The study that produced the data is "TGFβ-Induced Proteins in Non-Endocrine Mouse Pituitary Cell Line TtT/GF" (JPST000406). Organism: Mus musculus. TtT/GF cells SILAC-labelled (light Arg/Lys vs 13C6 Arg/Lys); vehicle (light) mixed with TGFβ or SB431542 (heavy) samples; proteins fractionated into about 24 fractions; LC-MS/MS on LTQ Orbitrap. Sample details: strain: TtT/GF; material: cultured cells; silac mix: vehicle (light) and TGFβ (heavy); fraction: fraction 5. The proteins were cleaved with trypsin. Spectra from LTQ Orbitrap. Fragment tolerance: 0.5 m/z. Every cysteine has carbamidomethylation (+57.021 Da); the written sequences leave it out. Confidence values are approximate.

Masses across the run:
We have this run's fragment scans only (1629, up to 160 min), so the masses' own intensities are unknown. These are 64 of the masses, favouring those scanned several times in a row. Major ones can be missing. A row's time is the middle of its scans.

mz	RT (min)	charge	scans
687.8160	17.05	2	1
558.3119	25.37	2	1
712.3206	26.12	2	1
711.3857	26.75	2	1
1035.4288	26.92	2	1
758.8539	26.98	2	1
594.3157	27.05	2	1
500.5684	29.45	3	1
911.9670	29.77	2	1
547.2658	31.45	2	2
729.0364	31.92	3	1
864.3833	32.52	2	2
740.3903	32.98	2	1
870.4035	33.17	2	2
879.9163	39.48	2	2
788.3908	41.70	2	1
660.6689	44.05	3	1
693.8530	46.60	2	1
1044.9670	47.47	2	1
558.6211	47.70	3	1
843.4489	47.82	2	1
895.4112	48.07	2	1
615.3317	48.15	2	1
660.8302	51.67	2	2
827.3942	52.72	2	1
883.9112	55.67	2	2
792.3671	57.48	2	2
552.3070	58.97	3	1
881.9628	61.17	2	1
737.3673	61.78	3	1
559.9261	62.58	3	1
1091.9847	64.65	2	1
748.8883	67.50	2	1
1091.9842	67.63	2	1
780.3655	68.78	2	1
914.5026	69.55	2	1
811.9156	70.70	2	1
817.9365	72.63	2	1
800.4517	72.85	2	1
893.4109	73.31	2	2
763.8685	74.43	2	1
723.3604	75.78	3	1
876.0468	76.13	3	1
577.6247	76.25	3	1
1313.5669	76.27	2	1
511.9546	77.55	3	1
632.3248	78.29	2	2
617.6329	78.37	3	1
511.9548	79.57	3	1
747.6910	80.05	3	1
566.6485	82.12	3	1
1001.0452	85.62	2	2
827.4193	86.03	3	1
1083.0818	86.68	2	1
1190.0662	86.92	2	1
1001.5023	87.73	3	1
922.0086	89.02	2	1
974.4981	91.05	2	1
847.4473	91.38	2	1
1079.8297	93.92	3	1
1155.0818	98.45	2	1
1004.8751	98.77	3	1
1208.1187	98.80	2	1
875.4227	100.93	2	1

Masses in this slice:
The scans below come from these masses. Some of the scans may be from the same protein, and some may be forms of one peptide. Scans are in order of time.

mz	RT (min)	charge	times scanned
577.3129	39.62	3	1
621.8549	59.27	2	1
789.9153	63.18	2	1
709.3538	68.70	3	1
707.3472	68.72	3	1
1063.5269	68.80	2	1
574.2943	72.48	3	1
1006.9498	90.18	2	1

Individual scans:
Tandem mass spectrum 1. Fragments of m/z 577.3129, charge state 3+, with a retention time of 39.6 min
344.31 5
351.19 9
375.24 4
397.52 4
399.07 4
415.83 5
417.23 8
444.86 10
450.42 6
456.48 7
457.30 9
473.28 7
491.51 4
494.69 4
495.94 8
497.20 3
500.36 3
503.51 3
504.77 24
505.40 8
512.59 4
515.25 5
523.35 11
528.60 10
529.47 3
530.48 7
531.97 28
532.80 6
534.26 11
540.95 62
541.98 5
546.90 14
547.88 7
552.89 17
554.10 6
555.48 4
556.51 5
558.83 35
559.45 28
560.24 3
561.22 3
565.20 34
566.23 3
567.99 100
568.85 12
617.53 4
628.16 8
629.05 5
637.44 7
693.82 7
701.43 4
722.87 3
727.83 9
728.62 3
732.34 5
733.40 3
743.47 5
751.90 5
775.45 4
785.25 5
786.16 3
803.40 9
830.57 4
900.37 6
Assignment: IR[+6.0201]PTVQEDGGDVIYR[+6.0201]
Est. probability: 90%
Lower-ranked matches: none in contention
From: NFU1 iron-sulfur cluster scaffold homolog, mitochondrial (Nfu1, Q9QZ23)
Annotation:
344.31 5 y(2)
351.19 9 b(6)^2+
375.24 4 n/a
397.52 4 n/a
399.07 4 n/a
415.83 5 n/a
417.23 8 n/a
444.86 10 n/a
450.42 6 n/a
456.48 7 n/a
457.30 9 y(3)
473.28 7 n/a
491.51 4 n/a
494.69 4 n/a
495.94 8 n/a
497.20 3 n/a
500.36 3 n/a
503.51 3 n/a
504.77 24 n/a
505.40 8 n/a
512.59 4 n/a
515.25 5 n/a
523.35 11 n/a
528.60 10 n/a
529.47 3 n/a
530.48 7 n/a
531.97 28 n/a
532.80 6 n/a
534.26 11 n/a
540.95 62 n/a
541.98 5 n/a
546.90 14 n/a
547.88 7 n/a
552.89 17 n/a
554.10 6 n/a
555.48 4 n/a
556.51 5 n/a
558.83 35 n/a
559.45 28 n/a
560.24 3 n/a
561.22 3 n/a
565.20 34 n/a
566.23 3 n/a
567.99 100 n/a
568.85 12 n/a
617.53 4 n/a
628.16 8 n/a
629.05 5 n/a
637.44 7 n/a
693.82 7 n/a
701.43 4 b(6)
722.87 3 n/a
727.83 9 y(13)^2+
728.62 3 n/a
732.34 5 n/a
733.40 3 n/a
743.47 5 n/a
751.90 5 n/a
775.45 4 n/a
785.25 5 n/a
786.16 3 n/a
803.40 9 n/a
830.57 4 b(7)
900.37 6 y(8)

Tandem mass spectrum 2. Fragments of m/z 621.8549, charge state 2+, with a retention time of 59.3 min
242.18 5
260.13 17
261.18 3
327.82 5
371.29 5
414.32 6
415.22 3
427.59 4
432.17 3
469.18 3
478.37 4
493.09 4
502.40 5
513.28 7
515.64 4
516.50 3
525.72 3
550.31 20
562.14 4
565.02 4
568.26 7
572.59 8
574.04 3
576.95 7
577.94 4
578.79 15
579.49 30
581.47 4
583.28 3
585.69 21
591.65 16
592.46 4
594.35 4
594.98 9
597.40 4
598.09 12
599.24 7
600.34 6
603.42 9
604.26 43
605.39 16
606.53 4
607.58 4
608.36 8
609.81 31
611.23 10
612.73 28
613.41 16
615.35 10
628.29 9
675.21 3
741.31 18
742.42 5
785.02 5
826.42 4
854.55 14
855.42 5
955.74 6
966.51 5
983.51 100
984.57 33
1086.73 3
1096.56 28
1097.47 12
Assignment: RQEVDILELK
Est. probability: 99%
Lower-ranked matches: none in contention
From: Kinesin-like protein KIF15 (Kif15, Q6P9L6)
Annotation:
242.18 5 y(2)-H2O
260.13 17 y(2)
261.18 3 n/a
327.82 5 n/a
371.29 5 n/a
414.32 6 b(3)
415.22 3 n/a
427.59 4 n/a
432.17 3 n/a
469.18 3 n/a
478.37 4 n/a
493.09 4 n/a
502.40 5 y(4)
513.28 7 b(4)
515.64 4 n/a
516.50 3 n/a
525.72 3 n/a
550.31 20 n/a
562.14 4 n/a
565.02 4 n/a
568.26 7 n/a
572.59 8 n/a
574.04 3 n/a
576.95 7 n/a
577.94 4 n/a
578.79 15 n/a
579.49 30 n/a
581.47 4 n/a
583.28 3 n/a
585.69 21 n/a
591.65 16 n/a
592.46 4 n/a
594.35 4 n/a
594.98 9 n/a
597.40 4 y(5)-H2O
598.09 12 n/a
599.24 7 n/a
600.34 6 n/a
603.42 9 n/a
604.26 43 n/a
605.39 16 n/a
606.53 4 n/a
607.58 4 n/a
608.36 8 n/a
609.81 31 n/a
611.23 10 b(5)-NH3
612.73 28 parent-H2O^2+
613.41 16 n/a
615.35 10 y(5)
628.29 9 b(5)
675.21 3 n/a
741.31 18 b(6)
742.42 5 b(6) 13C
785.02 5 n/a
826.42 4 a(7)
854.55 14 b(7)
855.42 5 b(7) 13C
955.74 6 n/a
966.51 5 b(8)-NH3
983.51 100 b(8)
984.57 33 b(8) 13C
1086.73 3 n/a
1096.56 28 b(9)
1097.47 12 b(9) 13C

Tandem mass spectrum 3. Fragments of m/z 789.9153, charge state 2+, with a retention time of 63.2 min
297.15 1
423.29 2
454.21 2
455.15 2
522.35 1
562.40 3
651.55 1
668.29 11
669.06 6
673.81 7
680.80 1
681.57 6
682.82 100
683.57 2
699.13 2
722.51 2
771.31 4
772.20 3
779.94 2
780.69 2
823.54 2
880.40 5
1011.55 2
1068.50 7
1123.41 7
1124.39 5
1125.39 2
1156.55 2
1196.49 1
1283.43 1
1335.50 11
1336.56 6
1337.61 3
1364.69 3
Assignment: TLPAQGMGTAEVLER[+6.0201]
Est. probability: 99%
Lower-ranked matches: none in contention
From: Sphingosine-1-phosphate lyase 1 (Sgpl1, Q8R0X7)
Annotation:
297.15 1 n/a
423.29 2 y(3)
454.21 2 n/a
455.15 2 n/a
522.35 1 y(4)
562.40 3 n/a
651.55 1 n/a
668.29 11 n/a
669.06 6 n/a
673.81 7 y(13)-H2O^2+
680.80 1 n/a
681.57 6 n/a
682.82 100 y(13)^2+
683.57 2 n/a
699.13 2 n/a
722.51 2 n/a
771.31 4 n/a
772.20 3 n/a
779.94 2 n/a
780.69 2 n/a
823.54 2 n/a
880.40 5 y(8)
1011.55 2 n/a
1068.50 7 y(10)
1123.41 7 n/a
1124.39 5 n/a
1125.39 2 n/a
1156.55 2 b(12)
1196.49 1 n/a
1283.43 1 n/a
1335.50 11 n/a
1336.56 6 n/a
1337.61 3 n/a
1364.69 3 y(13)

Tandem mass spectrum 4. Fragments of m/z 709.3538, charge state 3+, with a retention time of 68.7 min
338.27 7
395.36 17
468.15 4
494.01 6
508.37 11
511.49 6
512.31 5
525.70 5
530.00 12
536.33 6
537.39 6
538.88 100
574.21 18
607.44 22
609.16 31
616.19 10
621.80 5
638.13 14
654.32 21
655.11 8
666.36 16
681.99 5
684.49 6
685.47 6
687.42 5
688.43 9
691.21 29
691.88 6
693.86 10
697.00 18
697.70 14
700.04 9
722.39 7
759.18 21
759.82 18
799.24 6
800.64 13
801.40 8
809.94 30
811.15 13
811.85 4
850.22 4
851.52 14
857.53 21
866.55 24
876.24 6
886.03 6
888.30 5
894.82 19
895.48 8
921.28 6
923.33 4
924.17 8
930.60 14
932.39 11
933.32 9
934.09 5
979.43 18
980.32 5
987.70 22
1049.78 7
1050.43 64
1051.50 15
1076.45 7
Assignment: LFSSHDYEAPQEITLGANK[+6.0201]
Est. probability: 99%
Lower-ranked matches: none in contention
From: Peptidyl-prolyl cis-trans isomerase FKBP10 (Fkbp10, Q61576)
Annotation:
338.27 7 y(3)
395.36 17 y(4)
468.15 4 n/a
494.01 6 n/a
508.37 11 y(5)
511.49 6 n/a
512.31 5 n/a
525.70 5 b(9)^2+
530.00 12 n/a
536.33 6 n/a
537.39 6 n/a
538.88 100 y(10)^2+
574.21 18 b(10)^2+ or y(11)^2+
607.44 22 n/a
609.16 31 y(6)
616.19 10 n/a
621.80 5 n/a
638.13 14 n/a
654.32 21 n/a
655.11 8 n/a
666.36 16 n/a
681.99 5 n/a
684.49 6 n/a
685.47 6 n/a
687.42 5 b(6)
688.43 9 n/a
691.21 29 n/a
691.88 6 n/a
693.86 10 b(12)-H2O^2+
697.00 18 n/a
697.70 14 n/a
700.04 9 n/a
722.39 7 y(7)
759.18 21 n/a
759.82 18 b(13)^2+
799.24 6 n/a
800.64 13 n/a
801.40 8 n/a
809.94 30 b(14)^2+
811.15 13 n/a
811.85 4 n/a
850.22 4 n/a
851.52 14 y(8)
857.53 21 b(15)-H2O^2+
866.55 24 b(15)^2+
876.24 6 n/a
886.03 6 n/a
888.30 5 n/a
894.82 19 b(16)^2+
895.48 8 n/a
921.28 6 n/a
923.33 4 n/a
924.17 8 n/a
930.60 14 b(17)^2+
932.39 11 n/a
933.32 9 n/a
934.09 5 n/a
979.43 18 b(8) or y(9)
980.32 5 n/a
987.70 22 b(18)^2+
1049.78 7 n/a
1050.43 64 b(9)
1051.50 15 b(9) 13C
1076.45 7 n/a

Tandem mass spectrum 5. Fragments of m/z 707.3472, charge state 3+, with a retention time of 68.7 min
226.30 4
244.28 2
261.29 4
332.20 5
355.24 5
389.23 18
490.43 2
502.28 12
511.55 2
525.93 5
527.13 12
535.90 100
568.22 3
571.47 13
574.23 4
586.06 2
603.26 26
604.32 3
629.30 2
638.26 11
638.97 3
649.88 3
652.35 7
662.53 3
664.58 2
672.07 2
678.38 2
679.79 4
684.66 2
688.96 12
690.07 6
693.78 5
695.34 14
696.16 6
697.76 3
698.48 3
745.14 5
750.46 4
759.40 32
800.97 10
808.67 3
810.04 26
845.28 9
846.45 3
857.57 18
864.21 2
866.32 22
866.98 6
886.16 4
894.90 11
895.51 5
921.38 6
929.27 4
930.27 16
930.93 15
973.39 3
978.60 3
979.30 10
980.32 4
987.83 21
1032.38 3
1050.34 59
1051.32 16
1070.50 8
Compared with scan 4, the neutral mass is about 6.02 Da lighter. Recurring here: that scan's b(9), b(13)^2+, b(14)^2+, b(15)^2+, b(16)^2+ and b(18)^2+. Shifted by that mass: scan 4's y(3) to 332.20, y(4) to 389.23, y(5) to 502.28, y(6) to 603.26, y(8) to 845.28.
Assignment: LFSSHDYEAPQEITLGANK
Est. probability: 99%
Lower-ranked matches: none in contention
From: Peptidyl-prolyl cis-trans isomerase FKBP10 (Fkbp10, Q61576)
Annotation:
226.30 4 n/a
244.28 2 n/a
261.29 4 n/a
332.20 5 y(3)
355.24 5 n/a
389.23 18 y(4)
490.43 2 n/a
502.28 12 y(5)
511.55 2 n/a
525.93 5 n/a
527.13 12 n/a
535.90 100 y(10)^2+
568.22 3 n/a
571.47 13 y(11)^2+
574.23 4 b(10)^2+
586.06 2 n/a
603.26 26 y(6)
604.32 3 y(6) 13C
629.30 2 n/a
638.26 11 b(11)^2+
638.97 3 n/a
649.88 3 n/a
652.35 7 n/a
662.53 3 n/a
664.58 2 n/a
672.07 2 n/a
678.38 2 n/a
679.79 4 n/a
684.66 2 n/a
688.96 12 n/a
690.07 6 n/a
693.78 5 n/a
695.34 14 n/a
696.16 6 n/a
697.76 3 n/a
698.48 3 n/a
745.14 5 n/a
750.46 4 n/a
759.40 32 b(13)^2+
800.97 10 b(14)-H2O^2+
808.67 3 n/a
810.04 26 b(14)^2+
845.28 9 y(8)
846.45 3 y(8) 13C
857.57 18 b(15)-H2O^2+
864.21 2 n/a
866.32 22 b(15)^2+
866.98 6 n/a
886.16 4 n/a
894.90 11 b(16)^2+
895.51 5 n/a
921.38 6 n/a
929.27 4 n/a
930.27 16 y(17)^2+ or b(17)^2+
930.93 15 n/a
973.39 3 y(9)
978.60 3 n/a
979.30 10 b(8)
980.32 4 b(8) 13C
987.83 21 b(18)^2+
1032.38 3 b(9)-H2O
1050.34 59 b(9)
1051.32 16 b(9) 13C
1070.50 8 y(10)

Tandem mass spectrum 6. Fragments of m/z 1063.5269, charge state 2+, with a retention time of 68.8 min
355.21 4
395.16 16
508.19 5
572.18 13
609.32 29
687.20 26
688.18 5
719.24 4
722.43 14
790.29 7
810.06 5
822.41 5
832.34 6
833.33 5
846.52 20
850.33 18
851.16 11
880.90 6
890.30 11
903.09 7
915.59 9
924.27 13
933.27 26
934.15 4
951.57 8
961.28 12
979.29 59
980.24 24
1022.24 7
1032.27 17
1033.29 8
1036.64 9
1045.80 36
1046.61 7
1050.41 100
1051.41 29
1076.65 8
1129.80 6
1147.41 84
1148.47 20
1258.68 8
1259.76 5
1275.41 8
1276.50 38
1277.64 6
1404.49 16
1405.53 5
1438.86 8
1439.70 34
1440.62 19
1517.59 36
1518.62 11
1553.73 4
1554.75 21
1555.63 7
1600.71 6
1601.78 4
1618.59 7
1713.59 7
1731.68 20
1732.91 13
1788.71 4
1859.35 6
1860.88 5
The same neutral mass as scan 4, in a different charge state and at about the same time. The peaks in common include scan 4's b(6), b(9), y(4), y(5), y(6) and y(7).
Assignment: LFSSHDYEAPQEITLGANK[+6.0201]
Est. probability: 99%
Lower-ranked matches: none in contention
From: Peptidyl-prolyl cis-trans isomerase FKBP10 (Fkbp10, Q61576)
Annotation:
355.21 4 n/a
395.16 16 y(4)
508.19 5 y(5)
572.18 13 b(5)
609.32 29 y(6)
687.20 26 b(6)
688.18 5 b(6) 13C
719.24 4 n/a
722.43 14 y(7)
790.29 7 n/a
810.06 5 n/a
822.41 5 a(7)
832.34 6 b(7)-H2O
833.33 5 n/a
846.52 20 y(15)^2+
850.33 18 b(7)
851.16 11 b(7) 13C
880.90 6 y(16)-H2O^2+
890.30 11 y(16)^2+
903.09 7 n/a
915.59 9 n/a
924.27 13 n/a
933.27 26 y(17)^2+
934.15 4 n/a
951.57 8 n/a
961.28 12 b(8)-H2O
979.29 59 b(8)
980.24 24 b(8) 13C
1022.24 7 n/a
1032.27 17 b(9)-H2O
1033.29 8 b(9)-H2O 13C
1036.64 9 n/a
1045.80 36 n/a
1046.61 7 n/a
1050.41 100 b(9)
1051.41 29 b(9) 13C
1076.65 8 y(10)
1129.80 6 n/a
1147.41 84 b(10) or y(11)
1148.47 20 n/a
1258.68 8 y(12)-H2O
1259.76 5 y(12)-H2O 13C
1275.41 8 b(11)
1276.50 38 y(12)
1277.64 6 y(12) 13C
1404.49 16 b(12)
1405.53 5 b(12) 13C
1438.86 8 n/a
1439.70 34 y(13)
1440.62 19 y(13) 13C
1517.59 36 b(13)
1518.62 11 b(13) 13C
1553.73 4 n/a
1554.75 21 y(14)
1555.63 7 y(14) 13C
1600.71 6 b(14)-H2O
1601.78 4 b(14)-H2O 13C
1618.59 7 b(14)
1713.59 7 b(15)-H2O
1731.68 20 b(15)
1732.91 13 n/a
1788.71 4 b(16)
1859.35 6 n/a
1860.88 5 n/a

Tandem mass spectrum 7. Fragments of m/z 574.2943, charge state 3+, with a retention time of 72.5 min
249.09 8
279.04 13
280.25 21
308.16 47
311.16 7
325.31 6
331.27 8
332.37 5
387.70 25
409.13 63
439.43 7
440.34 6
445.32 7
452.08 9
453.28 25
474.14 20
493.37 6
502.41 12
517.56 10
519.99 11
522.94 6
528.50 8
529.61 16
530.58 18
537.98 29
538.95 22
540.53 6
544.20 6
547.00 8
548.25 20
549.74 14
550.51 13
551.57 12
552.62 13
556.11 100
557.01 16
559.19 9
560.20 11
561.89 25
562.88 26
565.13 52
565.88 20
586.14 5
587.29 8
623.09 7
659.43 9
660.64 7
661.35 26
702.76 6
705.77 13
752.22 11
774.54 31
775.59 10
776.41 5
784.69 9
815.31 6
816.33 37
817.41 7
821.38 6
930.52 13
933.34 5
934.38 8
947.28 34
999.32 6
Assignment: R[+6.0201]GEAQLLMNDFESAK[+6.0201]
Est. probability: 99%
Lower-ranked matches: none in contention
From: Peptidyl-prolyl cis-trans isomerase FKBP5 (Fkbp5, Q64378)
Annotation:
249.09 8 n/a
279.04 13 n/a
280.25 21 n/a
308.16 47 n/a
311.16 7 y(3)
325.31 6 n/a
331.27 8 n/a
332.37 5 n/a
387.70 25 b(7)^2+
409.13 63 y(7)^2+
439.43 7 n/a
440.34 6 n/a
445.32 7 n/a
452.08 9 n/a
453.28 25 b(8)^2+
474.14 20 y(8)^2+
493.37 6 n/a
502.41 12 n/a
517.56 10 n/a
519.99 11 n/a
522.94 6 n/a
528.50 8 n/a
529.61 16 n/a
530.58 18 y(9)^2+
537.98 29 n/a
538.95 22 n/a
540.53 6 n/a
544.20 6 n/a
547.00 8 n/a
548.25 20 b(5)
549.74 14 n/a
550.51 13 n/a
551.57 12 n/a
552.62 13 n/a
556.11 100 n/a
557.01 16 n/a
559.19 9 n/a
560.20 11 n/a
561.89 25 n/a
562.88 26 n/a
565.13 52 n/a
565.88 20 n/a
586.14 5 n/a
587.29 8 n/a
623.09 7 n/a
659.43 9 n/a
660.64 7 n/a
661.35 26 b(6)
702.76 6 n/a
705.77 13 b(12)^2+
752.22 11 n/a
774.54 31 b(7)
775.59 10 b(7) 13C
776.41 5 n/a
784.69 9 n/a
815.31 6 n/a
816.33 37 y(7)
817.41 7 y(7) 13C
821.38 6 n/a
930.52 13 n/a
933.34 5 n/a
934.38 8 n/a
947.28 34 y(8)
999.32 6 n/a

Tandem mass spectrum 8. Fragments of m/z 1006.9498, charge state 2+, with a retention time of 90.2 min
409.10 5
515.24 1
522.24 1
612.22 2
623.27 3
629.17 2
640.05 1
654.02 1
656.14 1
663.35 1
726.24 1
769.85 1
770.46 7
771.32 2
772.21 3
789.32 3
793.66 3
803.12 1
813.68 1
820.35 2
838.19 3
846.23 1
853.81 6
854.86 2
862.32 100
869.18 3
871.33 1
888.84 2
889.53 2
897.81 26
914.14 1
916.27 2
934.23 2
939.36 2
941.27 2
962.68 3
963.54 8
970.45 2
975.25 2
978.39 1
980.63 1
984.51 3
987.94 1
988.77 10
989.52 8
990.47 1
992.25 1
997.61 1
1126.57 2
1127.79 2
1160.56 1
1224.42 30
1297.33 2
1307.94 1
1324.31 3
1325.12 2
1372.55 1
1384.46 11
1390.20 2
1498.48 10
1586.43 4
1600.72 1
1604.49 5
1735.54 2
Assignment: MSAPQNCPEEVFTIMMK
Est. probability: 99%
Lower-ranked matches: none in contention
From: Tyrosine-protein kinase Fer (Fer, P70451)
Annotation:
409.10 5 y(3)
515.24 1 n/a
522.24 1 n/a
612.22 2 n/a
623.27 3 y(5)
629.17 2 n/a
640.05 1 n/a
654.02 1 n/a
656.14 1 n/a
663.35 1 n/a
726.24 1 n/a
769.85 1 n/a
770.46 7 y(6)
771.32 2 y(6) 13C
772.21 3 b(7)-NH3
789.32 3 b(7)
793.66 3 n/a
803.12 1 n/a
813.68 1 n/a
820.35 2 n/a
838.19 3 n/a
846.23 1 n/a
853.81 6 n/a
854.86 2 n/a
862.32 100 y(14)^2+
869.18 3 n/a
871.33 1 n/a
888.84 2 n/a
889.53 2 n/a
897.81 26 y(15)^2+
914.14 1 n/a
916.27 2 n/a
934.23 2 n/a
939.36 2 n/a
941.27 2 y(16)^2+
962.68 3 n/a
963.54 8 n/a
970.45 2 n/a
975.25 2 n/a
978.39 1 n/a
980.63 1 n/a
984.51 3 n/a
987.94 1 n/a
988.77 10 n/a
989.52 8 n/a
990.47 1 n/a
992.25 1 n/a
997.61 1 n/a
1126.57 2 n/a
1127.79 2 n/a
1160.56 1 n/a
1224.42 30 y(10)
1297.33 2 n/a
1307.94 1 n/a
1324.31 3 n/a
1325.12 2 n/a
1372.55 1 n/a
1384.46 11 y(11)
1390.20 2 b(12)
1498.48 10 y(12)
1586.43 4 b(14)-H2O
1600.72 1 n/a
1604.49 5 b(14)
1735.54 2 n/a

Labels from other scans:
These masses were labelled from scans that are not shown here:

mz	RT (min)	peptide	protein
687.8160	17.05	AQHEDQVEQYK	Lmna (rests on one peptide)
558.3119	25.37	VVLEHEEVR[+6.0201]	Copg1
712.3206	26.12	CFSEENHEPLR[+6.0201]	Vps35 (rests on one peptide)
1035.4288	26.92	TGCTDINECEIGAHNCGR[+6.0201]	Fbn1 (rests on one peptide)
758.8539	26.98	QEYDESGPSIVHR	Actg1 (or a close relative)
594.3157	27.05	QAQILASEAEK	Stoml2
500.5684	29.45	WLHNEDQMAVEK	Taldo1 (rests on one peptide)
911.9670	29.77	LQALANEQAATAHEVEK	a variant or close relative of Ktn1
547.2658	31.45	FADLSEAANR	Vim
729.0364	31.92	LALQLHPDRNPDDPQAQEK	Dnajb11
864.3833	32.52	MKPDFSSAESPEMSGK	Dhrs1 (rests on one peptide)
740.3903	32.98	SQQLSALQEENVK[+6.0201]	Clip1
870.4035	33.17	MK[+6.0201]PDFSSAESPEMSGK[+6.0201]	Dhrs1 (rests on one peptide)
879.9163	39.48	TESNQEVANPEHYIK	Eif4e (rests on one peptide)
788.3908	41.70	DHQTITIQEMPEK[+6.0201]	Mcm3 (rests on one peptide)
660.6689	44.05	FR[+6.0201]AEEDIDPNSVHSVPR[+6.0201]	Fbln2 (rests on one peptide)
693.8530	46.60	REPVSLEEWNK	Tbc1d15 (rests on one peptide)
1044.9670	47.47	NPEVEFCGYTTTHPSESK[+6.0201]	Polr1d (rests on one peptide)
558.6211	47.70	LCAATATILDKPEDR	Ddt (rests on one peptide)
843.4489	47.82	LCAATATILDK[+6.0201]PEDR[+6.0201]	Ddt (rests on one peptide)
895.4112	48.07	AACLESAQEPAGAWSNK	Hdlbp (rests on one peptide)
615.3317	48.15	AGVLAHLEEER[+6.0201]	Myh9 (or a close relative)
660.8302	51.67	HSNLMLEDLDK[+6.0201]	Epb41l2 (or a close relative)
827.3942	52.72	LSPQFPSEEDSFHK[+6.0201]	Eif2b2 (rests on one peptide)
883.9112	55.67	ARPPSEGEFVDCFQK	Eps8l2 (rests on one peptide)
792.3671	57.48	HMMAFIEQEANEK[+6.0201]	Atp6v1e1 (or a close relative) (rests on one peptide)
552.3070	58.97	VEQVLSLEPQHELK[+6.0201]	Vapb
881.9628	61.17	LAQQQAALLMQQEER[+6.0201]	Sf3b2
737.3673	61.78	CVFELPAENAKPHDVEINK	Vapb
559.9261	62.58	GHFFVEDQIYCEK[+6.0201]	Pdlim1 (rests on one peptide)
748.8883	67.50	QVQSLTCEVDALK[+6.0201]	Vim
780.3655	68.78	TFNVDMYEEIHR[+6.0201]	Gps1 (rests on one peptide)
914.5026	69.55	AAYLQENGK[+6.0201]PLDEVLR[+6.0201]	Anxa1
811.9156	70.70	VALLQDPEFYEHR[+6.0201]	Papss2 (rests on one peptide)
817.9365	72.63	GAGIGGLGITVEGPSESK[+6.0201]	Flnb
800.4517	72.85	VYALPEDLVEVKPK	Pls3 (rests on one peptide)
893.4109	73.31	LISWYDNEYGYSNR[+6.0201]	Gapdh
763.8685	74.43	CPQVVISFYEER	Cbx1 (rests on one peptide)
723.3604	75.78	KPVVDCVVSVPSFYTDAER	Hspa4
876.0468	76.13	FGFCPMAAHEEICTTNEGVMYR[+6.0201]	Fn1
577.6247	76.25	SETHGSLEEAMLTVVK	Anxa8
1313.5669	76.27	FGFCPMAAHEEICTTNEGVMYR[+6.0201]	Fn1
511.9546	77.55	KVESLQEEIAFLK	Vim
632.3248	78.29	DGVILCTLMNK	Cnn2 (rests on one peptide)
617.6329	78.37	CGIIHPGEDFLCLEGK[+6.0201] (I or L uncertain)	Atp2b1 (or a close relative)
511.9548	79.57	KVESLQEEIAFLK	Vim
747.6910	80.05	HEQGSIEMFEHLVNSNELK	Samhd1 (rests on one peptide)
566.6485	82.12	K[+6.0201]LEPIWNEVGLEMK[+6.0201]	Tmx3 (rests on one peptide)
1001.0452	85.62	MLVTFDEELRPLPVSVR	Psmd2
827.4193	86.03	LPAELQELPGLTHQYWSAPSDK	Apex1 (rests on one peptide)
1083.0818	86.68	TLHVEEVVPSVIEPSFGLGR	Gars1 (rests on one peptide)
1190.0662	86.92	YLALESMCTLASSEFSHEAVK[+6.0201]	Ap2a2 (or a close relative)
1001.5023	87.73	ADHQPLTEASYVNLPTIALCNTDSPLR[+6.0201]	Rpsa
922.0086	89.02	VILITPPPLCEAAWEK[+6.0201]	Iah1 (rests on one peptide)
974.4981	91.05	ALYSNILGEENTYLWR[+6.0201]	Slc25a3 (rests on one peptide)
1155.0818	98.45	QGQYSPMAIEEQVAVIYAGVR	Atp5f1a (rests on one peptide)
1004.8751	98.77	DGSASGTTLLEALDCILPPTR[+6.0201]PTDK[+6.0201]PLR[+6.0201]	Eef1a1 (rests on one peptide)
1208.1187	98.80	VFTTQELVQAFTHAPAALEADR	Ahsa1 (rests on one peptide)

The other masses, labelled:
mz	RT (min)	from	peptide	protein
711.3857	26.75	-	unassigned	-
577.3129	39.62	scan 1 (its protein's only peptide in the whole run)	IR[+6.0201]PTVQEDGGDVIYR[+6.0201]	Nfu1 (rests on one peptide)
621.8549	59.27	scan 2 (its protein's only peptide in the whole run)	RQEVDILELK	Kif15 (rests on one peptide)
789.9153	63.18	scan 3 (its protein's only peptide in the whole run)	TLPAQGMGTAEVLER[+6.0201]	Sgpl1 (rests on one peptide)
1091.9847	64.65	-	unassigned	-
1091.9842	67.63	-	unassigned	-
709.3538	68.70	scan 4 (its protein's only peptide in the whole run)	LFSSHDYEAPQEITLGANK[+6.0201]	Fkbp10 (rests on one peptide)
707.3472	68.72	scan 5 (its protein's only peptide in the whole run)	LFSSHDYEAPQEITLGANK	Fkbp10 (rests on one peptide)
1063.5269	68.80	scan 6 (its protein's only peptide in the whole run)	LFSSHDYEAPQEITLGANK[+6.0201]	Fkbp10 (rests on one peptide)
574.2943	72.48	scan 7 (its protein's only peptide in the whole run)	R[+6.0201]GEAQLLMNDFESAK[+6.0201]	Fkbp5 (rests on one peptide)
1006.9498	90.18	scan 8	MSAPQNCPEEVFTIMMK	Fer
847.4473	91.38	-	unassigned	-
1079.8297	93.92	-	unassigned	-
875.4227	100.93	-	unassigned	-